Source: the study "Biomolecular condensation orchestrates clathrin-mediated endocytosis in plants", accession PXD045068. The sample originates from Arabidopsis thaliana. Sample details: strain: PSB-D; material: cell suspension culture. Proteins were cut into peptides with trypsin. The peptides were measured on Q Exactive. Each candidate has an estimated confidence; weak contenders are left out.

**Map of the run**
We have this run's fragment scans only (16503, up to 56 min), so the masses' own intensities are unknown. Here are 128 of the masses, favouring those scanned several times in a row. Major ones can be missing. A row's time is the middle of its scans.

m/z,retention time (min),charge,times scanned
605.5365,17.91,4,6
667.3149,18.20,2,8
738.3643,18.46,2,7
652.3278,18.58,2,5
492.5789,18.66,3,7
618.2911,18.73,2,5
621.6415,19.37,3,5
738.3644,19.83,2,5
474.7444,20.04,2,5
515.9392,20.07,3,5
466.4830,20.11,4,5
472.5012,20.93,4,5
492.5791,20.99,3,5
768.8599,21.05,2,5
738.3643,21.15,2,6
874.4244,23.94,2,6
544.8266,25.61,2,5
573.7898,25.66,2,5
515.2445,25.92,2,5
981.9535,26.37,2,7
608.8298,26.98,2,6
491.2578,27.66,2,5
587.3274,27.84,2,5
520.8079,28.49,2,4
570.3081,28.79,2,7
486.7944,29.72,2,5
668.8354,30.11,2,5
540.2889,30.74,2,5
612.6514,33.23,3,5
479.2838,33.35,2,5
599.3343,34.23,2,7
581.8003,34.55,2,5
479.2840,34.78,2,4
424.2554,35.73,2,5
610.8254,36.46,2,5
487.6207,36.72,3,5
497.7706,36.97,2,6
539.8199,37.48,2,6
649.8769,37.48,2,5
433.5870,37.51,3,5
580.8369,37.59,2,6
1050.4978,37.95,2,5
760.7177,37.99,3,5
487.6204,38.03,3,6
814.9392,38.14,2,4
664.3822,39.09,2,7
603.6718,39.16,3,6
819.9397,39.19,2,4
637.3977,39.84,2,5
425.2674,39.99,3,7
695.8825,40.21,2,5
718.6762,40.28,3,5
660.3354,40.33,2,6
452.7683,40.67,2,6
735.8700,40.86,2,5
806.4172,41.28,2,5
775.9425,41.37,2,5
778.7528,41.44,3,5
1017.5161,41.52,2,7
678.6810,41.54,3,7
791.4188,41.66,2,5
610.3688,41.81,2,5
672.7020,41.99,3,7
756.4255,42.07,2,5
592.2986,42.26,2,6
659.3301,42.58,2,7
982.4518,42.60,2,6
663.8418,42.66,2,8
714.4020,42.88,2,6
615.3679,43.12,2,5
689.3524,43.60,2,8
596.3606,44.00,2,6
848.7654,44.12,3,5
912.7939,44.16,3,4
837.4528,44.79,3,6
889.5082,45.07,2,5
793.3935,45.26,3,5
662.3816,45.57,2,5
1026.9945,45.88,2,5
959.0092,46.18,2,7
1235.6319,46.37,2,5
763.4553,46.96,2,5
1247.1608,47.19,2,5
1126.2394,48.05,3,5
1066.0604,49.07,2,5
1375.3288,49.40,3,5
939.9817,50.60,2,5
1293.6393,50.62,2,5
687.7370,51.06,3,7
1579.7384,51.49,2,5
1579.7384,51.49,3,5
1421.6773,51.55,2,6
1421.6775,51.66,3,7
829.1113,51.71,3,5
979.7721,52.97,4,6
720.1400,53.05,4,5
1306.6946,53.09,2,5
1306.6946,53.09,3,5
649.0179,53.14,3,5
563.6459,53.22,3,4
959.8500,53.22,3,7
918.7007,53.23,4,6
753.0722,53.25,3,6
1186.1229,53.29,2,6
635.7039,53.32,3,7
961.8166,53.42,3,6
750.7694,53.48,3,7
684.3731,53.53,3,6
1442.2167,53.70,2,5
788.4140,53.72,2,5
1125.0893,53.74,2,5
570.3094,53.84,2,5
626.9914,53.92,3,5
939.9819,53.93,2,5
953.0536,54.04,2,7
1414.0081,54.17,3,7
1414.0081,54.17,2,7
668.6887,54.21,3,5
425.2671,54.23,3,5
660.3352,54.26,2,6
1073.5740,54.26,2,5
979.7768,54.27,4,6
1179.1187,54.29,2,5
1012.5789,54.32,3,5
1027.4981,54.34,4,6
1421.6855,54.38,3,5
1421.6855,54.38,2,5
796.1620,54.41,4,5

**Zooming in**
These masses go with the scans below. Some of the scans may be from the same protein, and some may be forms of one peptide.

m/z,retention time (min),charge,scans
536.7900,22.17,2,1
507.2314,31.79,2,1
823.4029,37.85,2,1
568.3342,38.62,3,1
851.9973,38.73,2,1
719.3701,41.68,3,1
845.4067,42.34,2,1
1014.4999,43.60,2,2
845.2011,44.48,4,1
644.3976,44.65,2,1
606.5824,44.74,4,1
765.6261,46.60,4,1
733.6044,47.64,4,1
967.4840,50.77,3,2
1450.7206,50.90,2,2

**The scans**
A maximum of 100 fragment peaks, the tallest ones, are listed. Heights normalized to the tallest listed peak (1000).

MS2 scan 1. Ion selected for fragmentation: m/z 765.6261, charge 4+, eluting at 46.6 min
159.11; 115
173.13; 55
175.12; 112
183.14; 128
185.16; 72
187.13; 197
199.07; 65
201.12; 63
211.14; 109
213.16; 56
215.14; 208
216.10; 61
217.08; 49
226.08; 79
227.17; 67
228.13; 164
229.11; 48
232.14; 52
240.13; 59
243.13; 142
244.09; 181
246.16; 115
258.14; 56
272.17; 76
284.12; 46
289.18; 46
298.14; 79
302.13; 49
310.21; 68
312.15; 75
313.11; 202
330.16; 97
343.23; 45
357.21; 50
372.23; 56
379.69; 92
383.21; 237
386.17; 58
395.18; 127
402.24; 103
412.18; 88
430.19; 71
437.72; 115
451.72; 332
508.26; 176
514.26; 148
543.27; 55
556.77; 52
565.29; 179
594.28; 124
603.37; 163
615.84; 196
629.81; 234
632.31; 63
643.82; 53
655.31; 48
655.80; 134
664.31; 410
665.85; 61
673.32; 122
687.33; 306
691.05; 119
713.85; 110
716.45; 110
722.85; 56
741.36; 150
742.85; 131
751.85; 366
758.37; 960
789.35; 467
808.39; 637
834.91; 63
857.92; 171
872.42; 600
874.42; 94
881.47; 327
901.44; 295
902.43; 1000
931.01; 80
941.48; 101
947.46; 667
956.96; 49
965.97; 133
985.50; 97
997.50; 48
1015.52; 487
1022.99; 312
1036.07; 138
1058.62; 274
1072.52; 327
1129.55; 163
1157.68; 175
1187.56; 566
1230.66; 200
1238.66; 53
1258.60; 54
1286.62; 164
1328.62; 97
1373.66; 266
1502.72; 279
Fragment assignments:
- internal-SL-CO, 173.13
- y1, 175.12
- internal-VI-CO, 185.16
- internal-SE-H2O, 199.07
- internal-SL, 201.12
- internal-VI, 213.16
- internal-EI-CO, 215.14
- internal-NE-CO, 216.10
- internal-SE, 217.08
- internal-NE-H2O, 226.08
- internal-IN, 228.13
- internal-EI, 243.13
- internal-NE, 244.09
- y2, 246.16
- internal-SVD-H2O, 284.12
- internal-SVD, 302.13
- internal-SEI-H2O, 312.15
- internal-SEI, 330.16
- y6++, 379.69
- y3, 383.21
- b7-H2O++, 386.17
- b7++, 395.18
- internal-NESV, 430.19
- b8++, 451.72
- b9++, 508.26
- y4, 514.26
- b10-NH3++, 556.77
- b10++, 565.29
- y10++, 594.28
- b11++, 629.81
- y11++, 643.82
- b12-H2O++, 664.31
- b12++, 673.32
- y12++, 687.33
- b13-H2O++, 713.85
- b13++, 722.85
- y6-NH3, 741.36
- y13-H2O++, 742.85
- y13++, 751.85
- y6, 758.37
- b7, 789.35
- y14++, 808.39
- b15-H2O++, 834.91
- y15++, 857.92
- y7, 872.42
- y16++, 901.44
- b8, 902.43
- y17-H2O++, 956.96
- y17++, 965.97
- y8, 985.50
- b9-H2O, 997.50
- b9, 1015.52
- y18++, 1022.99
- y9, 1072.52
- b10, 1129.55
- y10, 1187.56
- b11, 1258.60
- y11, 1286.62
- b12-NH3, 1328.62
- y12, 1373.66
- y13, 1502.72
Sequence: KGHSYSEIINESVIESVDSLNPFMHAR [0.99]
Protein: Ketol-acid reductoisomerase, chloroplastic (At3g58610, Q05758)

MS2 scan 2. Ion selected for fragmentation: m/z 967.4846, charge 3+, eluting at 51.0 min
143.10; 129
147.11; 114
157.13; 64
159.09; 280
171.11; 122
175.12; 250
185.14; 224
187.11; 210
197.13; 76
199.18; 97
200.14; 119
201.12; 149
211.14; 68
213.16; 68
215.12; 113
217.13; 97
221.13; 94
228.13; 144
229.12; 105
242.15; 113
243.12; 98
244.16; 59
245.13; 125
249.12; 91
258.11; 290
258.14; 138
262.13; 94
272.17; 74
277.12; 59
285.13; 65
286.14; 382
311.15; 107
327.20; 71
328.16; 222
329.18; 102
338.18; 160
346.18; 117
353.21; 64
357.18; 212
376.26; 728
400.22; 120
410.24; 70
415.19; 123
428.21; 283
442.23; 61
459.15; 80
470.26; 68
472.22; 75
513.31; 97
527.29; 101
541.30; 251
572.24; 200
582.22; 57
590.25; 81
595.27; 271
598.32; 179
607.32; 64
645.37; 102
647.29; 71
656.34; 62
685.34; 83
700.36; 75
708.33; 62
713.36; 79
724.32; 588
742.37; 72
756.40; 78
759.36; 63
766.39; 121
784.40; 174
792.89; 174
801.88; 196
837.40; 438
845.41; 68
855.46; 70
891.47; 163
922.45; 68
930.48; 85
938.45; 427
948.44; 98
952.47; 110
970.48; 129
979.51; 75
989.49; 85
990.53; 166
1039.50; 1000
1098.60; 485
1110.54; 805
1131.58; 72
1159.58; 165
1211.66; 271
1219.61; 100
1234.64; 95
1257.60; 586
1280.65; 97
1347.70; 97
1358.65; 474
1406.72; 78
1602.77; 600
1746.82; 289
Fragment assignments:
- W immonium, 159.09
- internal-VA, 171.11
- y1, 175.12
- internal-PF-CO, 217.13
- internal-FT-CO, 221.13
- internal-ALG, 242.15
- internal-PF, 245.13
- internal-FT, 249.12
- b3, 258.11
- internal-SVA, 258.14
- internal-ADV, 286.14
- internal-PFT-H2O, 328.16
- a4, 329.18
- y2, 338.18
- internal-PFT, 346.18
- b4, 357.18
- b5, 428.21
- b6, 541.30
- y4, 595.27
- b7, 598.32
- y5, 724.32
- a8, 756.40
- b8-H2O, 766.39
- b8, 784.40
- y13-H2O++, 792.89
- y13++, 801.88
- y6, 837.40
- y14++, 845.41
- y16++, 930.48
- y7, 938.45
- b10-H2O, 952.47
- b10, 970.48
- y8, 1039.50
- y9, 1110.54
- b13, 1211.66
- y10, 1257.60
- b14-H2O, 1280.65
- y11, 1358.65
- y26-NH3++, 1406.72
- y13, 1602.77
- y15, 1746.82
Sequence: AADVALGWSVALGSPFTFATTLEQEYR [0.99]
Protein: Ketol-acid reductoisomerase, chloroplastic (At3g58610, Q05758)

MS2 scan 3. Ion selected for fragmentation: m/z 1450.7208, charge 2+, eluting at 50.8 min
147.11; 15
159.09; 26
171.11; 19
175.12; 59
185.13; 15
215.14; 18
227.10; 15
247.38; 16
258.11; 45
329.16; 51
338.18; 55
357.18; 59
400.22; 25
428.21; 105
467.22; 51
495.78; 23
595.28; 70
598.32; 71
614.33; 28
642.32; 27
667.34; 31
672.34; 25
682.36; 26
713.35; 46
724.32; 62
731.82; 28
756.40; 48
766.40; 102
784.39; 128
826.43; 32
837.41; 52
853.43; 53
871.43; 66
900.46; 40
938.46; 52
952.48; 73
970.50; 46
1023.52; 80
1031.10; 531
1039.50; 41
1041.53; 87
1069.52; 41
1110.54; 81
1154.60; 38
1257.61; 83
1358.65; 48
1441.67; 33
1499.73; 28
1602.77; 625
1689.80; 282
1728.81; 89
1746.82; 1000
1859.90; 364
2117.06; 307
The same neutral mass as scan 2, in a different charge state and at about the same time. The peaks in common include scan 2's y6, y7, y8, y9, y10, y11, y13 and y15.
Fragment assignments:
- W immonium, 159.09
- internal-VA, 171.11
- y1, 175.12
- internal-AL, 185.13
- internal-TL, 215.14
- b3, 258.11
- y2, 338.18
- b4, 357.18
- a5, 400.22
- b5, 428.21
- y3, 467.22
- y4, 595.28
- b7, 598.32
- y5, 724.32
- a8, 756.40
- b8, 784.39
- y6, 837.41
- b9, 871.43
- y7, 938.46
- b10-H2O, 952.48
- b10, 970.50
- b11-H2O, 1023.52
- y8, 1039.50
- b11, 1041.53
- y9, 1110.54
- b12, 1154.60
- y10, 1257.61
- y11, 1358.65
- y13, 1602.77
- y14, 1689.80
- y15-H2O, 1728.81
- y15, 1746.82
- y16, 1859.90
- y19, 2117.06
Sequence: AADVALGWSVALGSPFTFATTLEQEYR [0.99]
Protein: Ketol-acid reductoisomerase, chloroplastic (At3g58610, Q05758)

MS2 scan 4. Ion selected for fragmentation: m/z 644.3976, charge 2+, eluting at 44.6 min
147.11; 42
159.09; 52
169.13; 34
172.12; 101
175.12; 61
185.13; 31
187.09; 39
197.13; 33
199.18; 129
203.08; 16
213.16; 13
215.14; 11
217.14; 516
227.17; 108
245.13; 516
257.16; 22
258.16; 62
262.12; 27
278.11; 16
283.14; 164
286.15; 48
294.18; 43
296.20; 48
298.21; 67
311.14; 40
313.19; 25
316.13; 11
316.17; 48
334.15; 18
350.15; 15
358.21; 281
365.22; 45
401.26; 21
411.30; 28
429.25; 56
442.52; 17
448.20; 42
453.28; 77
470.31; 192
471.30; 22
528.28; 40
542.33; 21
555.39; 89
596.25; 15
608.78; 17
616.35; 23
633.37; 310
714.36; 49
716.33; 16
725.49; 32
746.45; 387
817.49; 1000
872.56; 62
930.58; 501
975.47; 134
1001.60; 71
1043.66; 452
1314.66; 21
Fragment assignments:
- internal-PV-CO, 169.13
- y1, 175.12
- internal-IA, 185.13
- internal-PV, 197.13
- internal-IL-CO, 199.18
- a2, 217.14
- internal-IL, 227.17
- b2, 245.13
- y2-NH3, 257.16
- internal-PVV, 296.20
- internal-LIA, 298.21
- b3, 358.21
- y6-NH3++, 365.22
- internal-ILIA, 411.30
- y4, 470.31
- b4, 471.30
- b5, 542.33
- y5, 633.37
- y6, 746.45
- y7, 817.49
- y8, 930.58
- y9, 1043.66
Sequence: MILIALYPVVR [0.99]
Protein: Putative clathrin assembly protein At2g25430 (At2g25430, Q8LF20)
Probable co-eluting peptide: VWEFGIPVVIK (2+, m/z 643.88): y1 147.11, b2 286.15, y5 555.39, y7 725.49, y8 872.56, y9 1001.60

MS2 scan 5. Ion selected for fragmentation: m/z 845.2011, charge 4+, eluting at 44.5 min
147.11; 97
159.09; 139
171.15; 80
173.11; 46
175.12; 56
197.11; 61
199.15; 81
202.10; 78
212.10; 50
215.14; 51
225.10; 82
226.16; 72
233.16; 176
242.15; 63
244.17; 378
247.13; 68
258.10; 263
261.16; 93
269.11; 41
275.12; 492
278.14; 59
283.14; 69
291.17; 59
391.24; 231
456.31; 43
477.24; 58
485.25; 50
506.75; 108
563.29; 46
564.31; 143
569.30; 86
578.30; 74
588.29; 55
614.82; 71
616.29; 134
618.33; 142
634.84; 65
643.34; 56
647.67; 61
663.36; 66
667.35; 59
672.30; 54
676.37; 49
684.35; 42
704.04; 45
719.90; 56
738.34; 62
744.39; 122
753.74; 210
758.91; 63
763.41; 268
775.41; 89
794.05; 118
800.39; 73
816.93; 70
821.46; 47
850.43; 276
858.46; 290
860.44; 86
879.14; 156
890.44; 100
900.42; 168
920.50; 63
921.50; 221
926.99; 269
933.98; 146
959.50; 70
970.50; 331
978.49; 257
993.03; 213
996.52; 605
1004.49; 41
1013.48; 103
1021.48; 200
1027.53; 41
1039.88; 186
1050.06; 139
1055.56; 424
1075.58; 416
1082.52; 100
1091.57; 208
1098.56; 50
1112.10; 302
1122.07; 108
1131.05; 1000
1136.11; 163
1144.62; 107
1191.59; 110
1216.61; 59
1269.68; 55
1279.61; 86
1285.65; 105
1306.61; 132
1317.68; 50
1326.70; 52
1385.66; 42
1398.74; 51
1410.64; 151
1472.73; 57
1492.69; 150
Fragment assignments:
- y1, 147.11
- internal-PN, 212.10
- internal-SH, 225.10
- y2-H2O, 226.16
- a2, 233.16
- internal-LQ, 242.15
- y2, 244.17
- b2, 261.16
- internal-HM, 269.11
- y3, 391.24
- b4, 485.25
- b10-H2O++, 569.30
- b10++, 578.30
- a5, 588.29
- y11++, 614.82
- b5, 616.29
- y17+++, 618.33
- b11++, 634.84
- y12++, 643.34
- b12++, 663.36
- y6, 676.37
- y20+++, 704.04
- b13++, 719.90
- b6, 744.39
- y7, 763.41
- y30++++, 816.93
- y8, 850.43
- y16++, 858.46
- b16++, 860.44
- y26+++, 921.50
- y17++, 926.99
- b17++, 933.98
- y18++, 970.50
- y9, 978.49
- b28+++, 996.52
- y29+++, 1039.88
- y20++, 1055.56
- b20++, 1075.58
- y10, 1091.57
- y21++, 1112.10
- y12, 1285.65
- y13, 1398.74
Sequence: IFSHMKPNSILGLSHGFLLGHLQSSGLDFPK [0.99]
Protein: Ketol-acid reductoisomerase, chloroplastic (At3g58610, Q05758)

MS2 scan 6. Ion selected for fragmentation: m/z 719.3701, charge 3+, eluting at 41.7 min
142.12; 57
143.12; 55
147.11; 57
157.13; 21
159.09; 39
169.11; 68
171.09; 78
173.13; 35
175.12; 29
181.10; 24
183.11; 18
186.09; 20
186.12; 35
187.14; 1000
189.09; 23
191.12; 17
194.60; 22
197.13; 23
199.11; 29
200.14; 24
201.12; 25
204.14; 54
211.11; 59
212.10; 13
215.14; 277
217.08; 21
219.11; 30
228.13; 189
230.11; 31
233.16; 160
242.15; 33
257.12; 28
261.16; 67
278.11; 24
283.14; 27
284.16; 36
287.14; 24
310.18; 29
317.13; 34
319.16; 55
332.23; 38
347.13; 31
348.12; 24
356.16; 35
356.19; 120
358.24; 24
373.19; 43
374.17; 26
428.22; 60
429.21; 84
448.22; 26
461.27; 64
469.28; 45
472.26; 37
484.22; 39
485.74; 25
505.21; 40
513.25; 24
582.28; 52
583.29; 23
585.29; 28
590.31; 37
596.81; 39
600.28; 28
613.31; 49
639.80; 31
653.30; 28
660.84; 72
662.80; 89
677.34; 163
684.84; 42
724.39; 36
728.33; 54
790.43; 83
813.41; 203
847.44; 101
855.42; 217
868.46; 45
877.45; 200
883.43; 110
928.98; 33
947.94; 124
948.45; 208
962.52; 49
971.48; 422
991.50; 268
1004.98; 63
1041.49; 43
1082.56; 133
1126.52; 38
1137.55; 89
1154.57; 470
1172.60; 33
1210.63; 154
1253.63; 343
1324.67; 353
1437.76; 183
Fragment assignments:
- y1, 147.11
- internal-IS-CO, 173.13
- internal-IS-H2O, 183.11
- internal-QG, 186.09
- internal-GK, 186.12
- a2, 187.14
- internal-ST, 189.09
- b2-H2O, 197.13
- internal-IS, 201.12
- b2, 215.14
- internal-SE, 217.08
- internal-TQ, 230.11
- internal-YN, 278.11
- b3-H2O, 284.16
- internal-TQG, 287.14
- internal-QGM, 317.13
- y3, 332.23
- internal-GMLA, 373.19
- internal-STQG, 374.17
- y4, 461.27
- y5, 590.31
- y6, 677.34
- y7, 790.43
- y15++, 813.41
- y8, 877.45
- y18++, 971.48
- y9, 991.50
- y10-NH3, 1137.55
- y10, 1154.57
- y11, 1253.63
- y12, 1324.67
- y13, 1437.76
Sequence: TISTQGMLAVYNSLSEEGKK [0.98]
Protein: Ketol-acid reductoisomerase, chloroplastic (At3g58610, Q05758)

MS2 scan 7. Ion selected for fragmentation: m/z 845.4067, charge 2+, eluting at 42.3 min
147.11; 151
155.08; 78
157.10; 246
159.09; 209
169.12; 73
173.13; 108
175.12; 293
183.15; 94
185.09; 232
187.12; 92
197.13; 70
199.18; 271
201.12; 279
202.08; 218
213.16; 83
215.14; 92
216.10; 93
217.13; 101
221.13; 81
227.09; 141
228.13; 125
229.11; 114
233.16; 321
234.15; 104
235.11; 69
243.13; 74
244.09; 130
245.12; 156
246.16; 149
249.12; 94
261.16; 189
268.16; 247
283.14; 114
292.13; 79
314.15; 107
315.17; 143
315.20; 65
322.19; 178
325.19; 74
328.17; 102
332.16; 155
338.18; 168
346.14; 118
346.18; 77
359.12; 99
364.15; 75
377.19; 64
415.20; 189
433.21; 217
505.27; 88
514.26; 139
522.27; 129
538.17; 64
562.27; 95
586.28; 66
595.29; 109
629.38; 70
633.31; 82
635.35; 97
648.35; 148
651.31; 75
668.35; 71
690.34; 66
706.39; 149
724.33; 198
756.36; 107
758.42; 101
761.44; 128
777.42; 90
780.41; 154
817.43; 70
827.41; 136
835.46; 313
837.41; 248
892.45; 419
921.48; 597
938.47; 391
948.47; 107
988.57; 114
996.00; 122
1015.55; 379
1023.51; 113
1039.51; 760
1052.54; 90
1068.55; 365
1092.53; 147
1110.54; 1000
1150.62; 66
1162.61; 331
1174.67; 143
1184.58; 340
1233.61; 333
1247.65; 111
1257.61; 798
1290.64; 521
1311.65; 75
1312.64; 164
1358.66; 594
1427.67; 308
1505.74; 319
Against scan 3, the neutral mass is about 1210.63 Da lighter. Shared peaks include that scan's y4, y5, y6, y7, y8, y9, y10 and y11.
Fragment assignments:
- a2, 157.10
- y1, 175.12
- b2, 185.09
- b3-H2O, 314.15
- internal-PFT-H2O, 328.17
- b3, 332.16
- y2, 338.18
- internal-PFT, 346.18
- b4-H2O, 415.20
- b4, 433.21
- b5-H2O, 562.27
- y4, 595.29
- b6-H2O, 633.31
- b6, 651.31
- y5, 724.33
- y6, 837.41
- y7, 938.47
- y8, 1039.51
- y9-H2O, 1092.53
- y9, 1110.54
- y10, 1257.61
- y11, 1358.66
- y12, 1505.74
Sequence: SPFTFATTLEQEYR [0.99]
Protein: Ketol-acid reductoisomerase, chloroplastic (At3g58610, Q05758)

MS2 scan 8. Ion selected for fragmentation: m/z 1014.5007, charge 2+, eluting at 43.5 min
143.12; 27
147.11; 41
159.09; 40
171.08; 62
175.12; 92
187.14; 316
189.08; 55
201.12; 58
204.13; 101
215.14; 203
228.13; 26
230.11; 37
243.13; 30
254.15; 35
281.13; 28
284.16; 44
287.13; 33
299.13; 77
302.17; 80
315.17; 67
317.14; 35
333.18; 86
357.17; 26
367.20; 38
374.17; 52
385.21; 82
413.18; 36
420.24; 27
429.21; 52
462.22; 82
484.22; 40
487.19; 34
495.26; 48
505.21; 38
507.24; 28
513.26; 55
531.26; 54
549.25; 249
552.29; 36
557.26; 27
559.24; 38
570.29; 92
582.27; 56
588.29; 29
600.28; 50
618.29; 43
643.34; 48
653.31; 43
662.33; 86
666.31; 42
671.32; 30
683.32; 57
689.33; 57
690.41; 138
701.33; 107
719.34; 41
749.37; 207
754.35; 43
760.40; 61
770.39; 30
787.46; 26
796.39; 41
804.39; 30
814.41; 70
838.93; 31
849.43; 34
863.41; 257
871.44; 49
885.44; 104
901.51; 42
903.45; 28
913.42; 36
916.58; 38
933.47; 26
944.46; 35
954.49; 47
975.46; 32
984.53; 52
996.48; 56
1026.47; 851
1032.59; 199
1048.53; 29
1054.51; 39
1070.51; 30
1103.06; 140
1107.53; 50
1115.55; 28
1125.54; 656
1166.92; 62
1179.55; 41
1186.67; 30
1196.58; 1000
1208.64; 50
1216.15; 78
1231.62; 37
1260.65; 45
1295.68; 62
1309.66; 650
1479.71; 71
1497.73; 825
Relative to scan 6, the neutral mass is about 128.10 Da lighter. Recurring here: that scan's b2 and y1. Moved by the same mass: scan 6's y3 to 204.13 (y2 here), y4 to 333.18 (y3 here), y5 to 462.22 (y4 here), y6 to 549.25 (y5 here), y7 to 662.33 (y6 here).
Fragment assignments:
- y1, 147.11
- a2, 187.14
- internal-IS, 201.12
- y2, 204.13
- b2, 215.14
- internal-TQ, 230.11
- b3-H2O, 284.16
- internal-TQG, 287.13
- b3, 302.17
- y3-H2O, 315.17
- y3, 333.18
- internal-STQG, 374.17
- b4-H2O, 385.21
- y4, 462.22
- b5-H2O, 513.26
- y5, 549.25
- b6-H2O, 570.29
- b6, 588.29
- y6, 662.33
- b7-H2O, 701.33
- b7, 719.34
- y7, 749.37
- y15-H2O++, 804.39
- b8-H2O, 814.41
- y8, 863.41
- b9-H2O, 885.44
- y9, 1026.47
- y10-H2O, 1107.53
- y10, 1125.54
- y11-NH3, 1179.55
- y11, 1196.58
- y12, 1309.66
- y14-H2O, 1479.71
- y14, 1497.73
Sequence: TISTQGMLAVYNSLSEEGK [0.99]
Protein: Ketol-acid reductoisomerase, chloroplastic (At3g58610, Q05758)

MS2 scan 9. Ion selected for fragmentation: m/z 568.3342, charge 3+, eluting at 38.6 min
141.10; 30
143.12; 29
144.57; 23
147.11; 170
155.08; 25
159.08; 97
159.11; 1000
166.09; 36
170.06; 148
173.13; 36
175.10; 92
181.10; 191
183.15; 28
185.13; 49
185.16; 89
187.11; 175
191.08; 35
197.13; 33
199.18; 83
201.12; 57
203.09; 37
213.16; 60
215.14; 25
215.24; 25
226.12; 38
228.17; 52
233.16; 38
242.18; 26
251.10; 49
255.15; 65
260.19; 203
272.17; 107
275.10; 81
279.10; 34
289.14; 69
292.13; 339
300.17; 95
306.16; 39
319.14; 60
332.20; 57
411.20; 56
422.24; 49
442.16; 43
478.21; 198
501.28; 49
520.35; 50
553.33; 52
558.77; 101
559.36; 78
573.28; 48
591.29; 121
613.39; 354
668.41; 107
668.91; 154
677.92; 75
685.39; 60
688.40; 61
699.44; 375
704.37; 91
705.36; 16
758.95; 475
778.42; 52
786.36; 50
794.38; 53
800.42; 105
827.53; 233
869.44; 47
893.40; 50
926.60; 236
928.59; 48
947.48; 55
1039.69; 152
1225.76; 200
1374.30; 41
Fragment assignments:
- y1, 147.11
- a2, 159.11
- internal-IV-CO, 185.16
- b2, 187.11
- internal-TI-H2O, 197.13
- internal-IV, 213.16
- internal-TI, 215.14
- internal-PQ, 226.12
- internal-VK, 228.17
- y2-H2O, 242.18
- y2, 260.19
- internal-WI-CO, 272.17
- internal-YQ, 292.13
- internal-WI, 300.17
- internal-YQW, 478.21
- y9++, 520.35
- internal-PQTII, 553.33
- internal-YQWI, 591.29
- y10++, 613.39
- y11-H2O++, 668.41
- y11-NH3++, 668.91
- y6, 699.44
- y12++, 758.95
- y7, 827.53
- y8, 926.60
- y9, 1039.69
- y10, 1225.76
Sequence: SVYQWIVKPQTIIK [0.99]
Protein: Suppressor of mec-8 and unc-52 protein homolog 2 (SMU2, O48713)

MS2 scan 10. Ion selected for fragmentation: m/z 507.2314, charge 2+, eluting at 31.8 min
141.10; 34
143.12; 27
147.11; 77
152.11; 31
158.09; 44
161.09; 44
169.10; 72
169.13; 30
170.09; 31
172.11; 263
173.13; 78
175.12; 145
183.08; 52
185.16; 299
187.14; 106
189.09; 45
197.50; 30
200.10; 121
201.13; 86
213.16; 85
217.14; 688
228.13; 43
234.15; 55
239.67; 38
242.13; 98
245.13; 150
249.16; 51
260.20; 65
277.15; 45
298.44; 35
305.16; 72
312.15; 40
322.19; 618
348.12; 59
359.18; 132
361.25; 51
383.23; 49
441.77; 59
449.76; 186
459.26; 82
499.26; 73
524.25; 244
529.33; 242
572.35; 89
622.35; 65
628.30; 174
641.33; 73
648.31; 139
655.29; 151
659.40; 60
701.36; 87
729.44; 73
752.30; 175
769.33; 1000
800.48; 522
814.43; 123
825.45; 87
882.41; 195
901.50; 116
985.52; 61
Fragment assignments:
- y1-NH3, 158.09
- y1, 175.12
- a2, 217.14
- internal-LN, 228.13
- b2, 245.13
- y2-NH3, 305.16
- y2, 322.19
- b3, 359.18
- y4, 524.25
- y5, 655.29
- y6-NH3, 752.30
- y6, 769.33
- y7, 882.41
Sequence: MLNMSDFR [0.99]
Protein: Putative clathrin assembly protein At2g25430 (At2g25430, Q8LF20)

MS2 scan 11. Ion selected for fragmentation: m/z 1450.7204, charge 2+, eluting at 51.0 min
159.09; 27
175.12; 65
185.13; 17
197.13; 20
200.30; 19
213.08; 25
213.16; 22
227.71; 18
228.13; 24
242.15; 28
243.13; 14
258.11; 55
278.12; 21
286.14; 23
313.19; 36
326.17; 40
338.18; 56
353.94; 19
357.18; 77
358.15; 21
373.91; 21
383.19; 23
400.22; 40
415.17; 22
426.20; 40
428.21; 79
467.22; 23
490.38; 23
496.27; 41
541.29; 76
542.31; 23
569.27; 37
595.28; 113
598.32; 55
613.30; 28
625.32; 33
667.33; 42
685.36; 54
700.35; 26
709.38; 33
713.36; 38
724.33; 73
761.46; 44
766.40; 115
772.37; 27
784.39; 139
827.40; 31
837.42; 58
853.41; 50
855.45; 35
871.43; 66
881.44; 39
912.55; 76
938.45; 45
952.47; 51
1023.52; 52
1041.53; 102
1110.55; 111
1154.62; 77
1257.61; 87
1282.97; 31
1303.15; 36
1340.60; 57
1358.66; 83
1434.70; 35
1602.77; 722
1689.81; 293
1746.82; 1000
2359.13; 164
Same precursor as scan 3 and at about the same time. Shared peaks include scan 3's y6, y7, y9, y10, y11, y13, y14 and y15.
Fragment assignments:
- W immonium, 159.09
- y1, 175.12
- internal-AL, 185.13
- internal-ALG, 242.15
- internal-LE, 243.13
- b3, 258.11
- internal-ADV, 286.14
- y2, 338.18
- b4, 357.18
- a5, 400.22
- b5, 428.21
- y3, 467.22
- b6, 541.29
- y4, 595.28
- b7, 598.32
- y5, 724.33
- b8-H2O, 766.40
- b8, 784.39
- y6, 837.42
- b9-H2O, 853.41
- b9, 871.43
- y7, 938.45
- b10-H2O, 952.47
- b11-H2O, 1023.52
- b11, 1041.53
- y9, 1110.55
- b12, 1154.62
- y10, 1257.61
- y11, 1358.66
- y13, 1602.77
- y14, 1689.81
- y15, 1746.82
Sequence: AADVALGWSVALGSPFTFATTLEQEYR [0.99]
Protein: Ketol-acid reductoisomerase, chloroplastic (At3g58610, Q05758)

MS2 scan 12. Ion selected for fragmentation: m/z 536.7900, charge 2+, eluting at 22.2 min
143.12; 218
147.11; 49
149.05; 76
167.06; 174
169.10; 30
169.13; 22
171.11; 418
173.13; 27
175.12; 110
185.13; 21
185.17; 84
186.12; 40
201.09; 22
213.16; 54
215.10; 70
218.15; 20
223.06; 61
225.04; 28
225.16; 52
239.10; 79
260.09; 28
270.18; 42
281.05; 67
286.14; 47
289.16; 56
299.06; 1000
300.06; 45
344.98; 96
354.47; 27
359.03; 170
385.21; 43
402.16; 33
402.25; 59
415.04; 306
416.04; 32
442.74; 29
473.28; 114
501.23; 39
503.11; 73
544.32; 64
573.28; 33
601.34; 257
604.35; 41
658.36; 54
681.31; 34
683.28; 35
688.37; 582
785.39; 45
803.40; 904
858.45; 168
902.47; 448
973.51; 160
Fragment assignments:
- a2, 143.12
- b2, 171.11
- y1, 175.12
- internal-AI, 185.13
- internal-VD, 215.10
- internal-DSG, 260.09
- b3, 270.18
- internal-AVD, 286.14
- y2, 289.16
- b4, 385.21
- y3, 402.25
- y9-H2O++, 442.74
- y4, 473.28
- y5, 544.32
- y6, 601.34
- y7, 688.37
- y8-H2O, 785.39
- y8, 803.40
- y9, 902.47
- y10, 973.51
Sequence: VAVDSGAAINR [0.99]
Protein: Ketol-acid reductoisomerase, chloroplastic (At3g58610, Q05758)

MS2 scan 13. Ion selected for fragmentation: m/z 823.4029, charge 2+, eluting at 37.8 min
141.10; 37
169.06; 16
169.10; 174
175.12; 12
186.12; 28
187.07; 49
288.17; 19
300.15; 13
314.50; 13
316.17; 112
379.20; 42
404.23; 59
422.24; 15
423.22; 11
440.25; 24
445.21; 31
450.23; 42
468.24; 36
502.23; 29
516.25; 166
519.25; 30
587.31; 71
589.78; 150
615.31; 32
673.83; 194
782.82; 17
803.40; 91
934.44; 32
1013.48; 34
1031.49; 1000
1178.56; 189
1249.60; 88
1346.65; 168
Fragment assignments:
- internal-PA-CO, 141.10
- b2-H2O, 169.06
- internal-PA, 169.10
- y1, 175.12
- b2, 187.07
- b3, 300.15
- internal-PAF, 316.17
- b4-H2O, 379.20
- y3, 404.23
- a5, 440.25
- b5-H2O, 450.23
- b5, 468.24
- y4-NH3, 502.23
- y9++, 516.25
- y4, 519.25
- a6, 587.31
- y10++, 589.78
- b6, 615.31
- y12++, 673.83
- y7, 803.40
- y8, 934.44
- y9-H2O, 1013.48
- y9, 1031.49
- y10, 1178.56
- y11, 1249.60
- y12, 1346.65
Sequence: EGLPAFPMGNIDQTR [0.99]
Protein: Ketol-acid reductoisomerase, chloroplastic (At3g58610, Q05758)

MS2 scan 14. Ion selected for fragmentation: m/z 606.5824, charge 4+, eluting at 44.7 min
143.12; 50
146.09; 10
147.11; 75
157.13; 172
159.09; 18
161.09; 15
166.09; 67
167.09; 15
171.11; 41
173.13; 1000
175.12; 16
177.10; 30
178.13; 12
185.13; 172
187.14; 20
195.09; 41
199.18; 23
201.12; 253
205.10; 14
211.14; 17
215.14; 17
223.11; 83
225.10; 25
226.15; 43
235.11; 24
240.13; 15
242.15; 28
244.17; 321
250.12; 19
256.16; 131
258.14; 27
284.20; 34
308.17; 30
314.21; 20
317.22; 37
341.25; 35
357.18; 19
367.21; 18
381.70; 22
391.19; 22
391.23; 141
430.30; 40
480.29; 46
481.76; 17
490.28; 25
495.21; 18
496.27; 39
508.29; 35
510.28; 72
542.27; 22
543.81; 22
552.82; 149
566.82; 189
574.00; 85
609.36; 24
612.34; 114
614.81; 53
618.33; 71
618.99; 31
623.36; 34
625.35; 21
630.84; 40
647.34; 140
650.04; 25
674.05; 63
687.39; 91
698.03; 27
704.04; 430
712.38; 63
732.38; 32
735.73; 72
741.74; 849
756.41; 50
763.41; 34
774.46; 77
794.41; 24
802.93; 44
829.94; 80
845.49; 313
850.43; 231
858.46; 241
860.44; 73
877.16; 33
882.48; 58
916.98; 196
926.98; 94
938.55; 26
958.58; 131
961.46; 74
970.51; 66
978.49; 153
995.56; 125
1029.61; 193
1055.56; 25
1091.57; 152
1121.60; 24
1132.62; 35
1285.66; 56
Compared with scan 5, this peptide measures about 954.47 Da lighter. Recurring here: that scan's y11++, y12, y16++, y17++, y17+++, y18++, y20++ and y20+++.
Fragment assignments:
- internal-LG-CO, 143.12
- y1, 147.11
- internal-HG-CO, 167.09
- internal-LG, 171.11
- a2, 173.13
- internal-GF-CO, 177.10
- internal-HG, 195.09
- b2, 201.12
- internal-GF, 205.10
- internal-SH, 225.10
- y2-H2O, 226.15
- internal-GLS-H2O, 240.13
- internal-LQ, 242.15
- y2, 244.17
- internal-GLS, 258.14
- internal-ILG, 284.20
- internal-LGH, 308.17
- b3, 314.21
- y3, 391.23
- y11++, 614.81
- y17+++, 618.33
- y18+++, 647.34
- y20+++, 704.04
- y21+++, 741.74
- y14++, 756.41
- y15++, 829.94
- y8, 850.43
- y16++, 858.46
- y17++, 926.98
- y9-NH3, 961.46
- y18++, 970.51
- y9, 978.49
- y20++, 1055.56
- y10, 1091.57
- y12, 1285.66
Sequence: SILGLSHGFLLGHLQSSGLDFPK [0.99]
Protein: Ketol-acid reductoisomerase, chloroplastic (At3g58610, Q05758)

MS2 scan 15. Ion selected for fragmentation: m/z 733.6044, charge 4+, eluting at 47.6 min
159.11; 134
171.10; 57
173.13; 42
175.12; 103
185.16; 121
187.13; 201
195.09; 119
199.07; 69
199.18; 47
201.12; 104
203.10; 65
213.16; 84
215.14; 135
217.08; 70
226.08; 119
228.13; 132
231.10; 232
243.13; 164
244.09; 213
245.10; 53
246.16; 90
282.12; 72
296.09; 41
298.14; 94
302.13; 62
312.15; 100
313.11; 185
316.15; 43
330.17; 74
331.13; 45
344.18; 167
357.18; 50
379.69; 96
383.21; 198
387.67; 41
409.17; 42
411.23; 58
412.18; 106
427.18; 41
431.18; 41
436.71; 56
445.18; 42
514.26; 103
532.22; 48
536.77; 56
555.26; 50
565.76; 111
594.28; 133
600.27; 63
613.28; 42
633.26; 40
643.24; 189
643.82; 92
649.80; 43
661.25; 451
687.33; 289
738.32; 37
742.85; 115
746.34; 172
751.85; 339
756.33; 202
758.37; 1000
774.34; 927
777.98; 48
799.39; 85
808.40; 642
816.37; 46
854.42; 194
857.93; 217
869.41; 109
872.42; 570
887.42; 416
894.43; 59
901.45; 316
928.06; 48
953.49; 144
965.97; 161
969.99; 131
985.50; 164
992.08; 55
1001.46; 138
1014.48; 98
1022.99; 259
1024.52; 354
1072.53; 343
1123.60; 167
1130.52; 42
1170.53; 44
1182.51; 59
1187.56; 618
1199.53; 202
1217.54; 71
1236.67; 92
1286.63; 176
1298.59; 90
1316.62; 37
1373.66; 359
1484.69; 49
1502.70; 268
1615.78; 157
Relative to scan 1, the neutral mass is about 128.09 Da lighter. Shared peaks include that scan's y12++, y13, y13++, y14++, y15++, y16++, y17++ and y18++. Shifted by that mass, divided by the ion's charge: that scan's b7 to 661.25 (b6 here), b8 to 774.34 (b7 here), b8++ to 387.67 (b7++ here), b9 to 887.42 (b8 here), b10 to 1001.46 (b9 here).
Fragment assignments:
- internal-SL-CO, 173.13
- y1, 175.12
- internal-VI-CO, 185.16
- b2, 195.09
- internal-SE-H2O, 199.07
- internal-SL, 201.12
- internal-VI, 213.16
- internal-EI-CO, 215.14
- internal-SE, 217.08
- internal-NE-H2O, 226.08
- internal-IN, 228.13
- internal-EI, 243.13
- internal-NE, 244.09
- y2, 246.16
- b3, 282.12
- internal-ESV-H2O, 298.14
- internal-SVD, 302.13
- internal-SEI-H2O, 312.15
- internal-NES-H2O, 313.11
- internal-ESV, 316.15
- internal-SEI, 330.17
- internal-NES, 331.13
- internal-INE, 357.18
- y6++, 379.69
- y3, 383.21
- b7++, 387.67
- b4-H2O, 427.18
- internal-ESVD, 431.18
- y7++, 436.71
- b4, 445.18
- y4, 514.26
- b5, 532.22
- y9++, 536.77
- b10++, 565.76
- y10++, 594.28
- b11-H2O++, 600.27
- a6, 633.26
- b6-H2O, 643.24
- y11++, 643.82
- b12-H2O++, 649.80
- b6, 661.25
- y12++, 687.33
- y13-H2O++, 742.85
- a7, 746.34
- y13++, 751.85
- b7-H2O, 756.33
- y6, 758.37
- b7, 774.34
- y14-H2O++, 799.39
- y14++, 808.40
- y15++, 857.93
- b8-H2O, 869.41
- y7, 872.42
- b8, 887.42
- y16++, 901.45
- y17++, 965.97
- y8, 985.50
- b9, 1001.46
- y18-NH3++, 1014.48
- y18++, 1022.99
- y9, 1072.53
- b10, 1130.52
- y10-NH3, 1170.53
- y10, 1187.56
- b11-H2O, 1199.53
- b11, 1217.54
- y11, 1286.63
- b12-H2O, 1298.59
- b12, 1316.62
- y12, 1373.66
- y13-H2O, 1484.69
- y13, 1502.70
- y14, 1615.78
Sequence: GHSYSEIINESVIESVDSLNPFMHAR [0.98]
Protein: Ketol-acid reductoisomerase, chloroplastic (At3g58610, Q05758)

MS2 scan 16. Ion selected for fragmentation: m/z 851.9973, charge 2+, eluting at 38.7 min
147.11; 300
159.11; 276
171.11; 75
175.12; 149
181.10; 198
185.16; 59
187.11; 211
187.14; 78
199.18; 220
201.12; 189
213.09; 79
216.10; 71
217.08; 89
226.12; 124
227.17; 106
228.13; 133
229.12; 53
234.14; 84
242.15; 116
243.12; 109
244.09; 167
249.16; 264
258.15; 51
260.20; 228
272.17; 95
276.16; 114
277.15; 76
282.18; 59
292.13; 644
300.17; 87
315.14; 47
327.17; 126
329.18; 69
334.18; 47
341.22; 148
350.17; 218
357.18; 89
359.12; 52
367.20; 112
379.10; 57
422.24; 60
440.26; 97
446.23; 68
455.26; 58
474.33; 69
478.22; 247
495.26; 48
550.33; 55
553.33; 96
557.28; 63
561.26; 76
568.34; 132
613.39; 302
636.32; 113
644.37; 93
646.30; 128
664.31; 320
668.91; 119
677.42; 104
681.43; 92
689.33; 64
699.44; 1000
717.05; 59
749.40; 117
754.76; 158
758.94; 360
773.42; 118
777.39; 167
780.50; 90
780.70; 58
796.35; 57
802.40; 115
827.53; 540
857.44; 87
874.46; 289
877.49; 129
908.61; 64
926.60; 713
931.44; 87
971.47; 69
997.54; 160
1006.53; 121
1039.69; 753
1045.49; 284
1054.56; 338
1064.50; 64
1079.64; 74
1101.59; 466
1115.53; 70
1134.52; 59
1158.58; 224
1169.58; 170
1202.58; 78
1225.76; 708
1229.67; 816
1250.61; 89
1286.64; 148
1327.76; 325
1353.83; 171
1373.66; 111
The same neutral mass as scan 9, in a different charge state and at about the same time. Recurring here: that scan's y2, y6, y7, y8, y9, y10, y10++ and y12++.
Fragment assignments:
- y1, 147.11
- b2, 187.11
- internal-II-CO, 199.18
- internal-PQ, 226.12
- internal-II, 227.17
- y2, 260.20
- internal-WI-CO, 272.17
- internal-YQ, 292.13
- internal-WI, 300.17
- internal-QW, 315.14
- internal-PQT, 327.17
- b3, 350.17
- internal-KPQT, 455.26
- y4, 474.33
- b4, 478.22
- internal-PQTII, 553.33
- y10++, 613.39
- a5, 636.32
- b5-H2O, 646.30
- b5, 664.31
- y11-NH3++, 668.91
- y11++, 677.42
- y6-H2O, 681.43
- y6, 699.44
- a6, 749.40
- y12++, 758.94
- b6, 777.39
- y7, 827.53
- y8, 926.60
- y9, 1039.69
- b9, 1101.59
- y10, 1225.76
- b10, 1229.67
- y11, 1353.83
Sequence: SVYQWIVKPQTIIK [0.99]
Protein: Suppressor of mec-8 and unc-52 protein homolog 2 (SMU2, O48713)

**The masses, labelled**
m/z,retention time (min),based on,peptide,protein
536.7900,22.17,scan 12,VAVDSGAAINR,At3g58610
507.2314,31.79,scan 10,MLNMSDFR,At2g25430
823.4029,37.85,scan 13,EGLPAFPMGNIDQTR,At3g58610
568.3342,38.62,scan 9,SVYQWIVKPQTIIK,SMU2
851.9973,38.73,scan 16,SVYQWIVKPQTIIK,SMU2
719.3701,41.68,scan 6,TISTQGMLAVYNSLSEEGKK,At3g58610
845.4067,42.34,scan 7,SPFTFATTLEQEYR,At3g58610
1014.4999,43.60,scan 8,TISTQGMLAVYNSLSEEGK,At3g58610
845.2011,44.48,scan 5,IFSHMKPNSILGLSHGFLLGHLQSSGLDFPK,At3g58610
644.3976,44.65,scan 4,MILIALYPVVR,At2g25430
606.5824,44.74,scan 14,SILGLSHGFLLGHLQSSGLDFPK,At3g58610
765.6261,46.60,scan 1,KGHSYSEIINESVIESVDSLNPFMHAR,At3g58610
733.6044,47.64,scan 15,GHSYSEIINESVIESVDSLNPFMHAR,At3g58610
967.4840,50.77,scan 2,AADVALGWSVALGSPFTFATTLEQEYR,At3g58610
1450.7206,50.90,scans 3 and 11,AADVALGWSVALGSPFTFATTLEQEYR,At3g58610

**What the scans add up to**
- Scans 1, 2, 3, 5, 6, 7, 8, 11, 12, 13, 14 and 15: 10 peptides of Ketol-acid reductoisomerase, chloroplastic (At3g58610, Q05758). These scans cover residues 206-236, 281-307, 357-376, 420-434, 476-502 and 536-546 of its 591 residues.
- Scans 4 and 10: 2 peptides of Putative clathrin assembly protein At2g25430 (At2g25430, Q8LF20). These scans cover residues 117-124 and 282-292 of its 653 residues.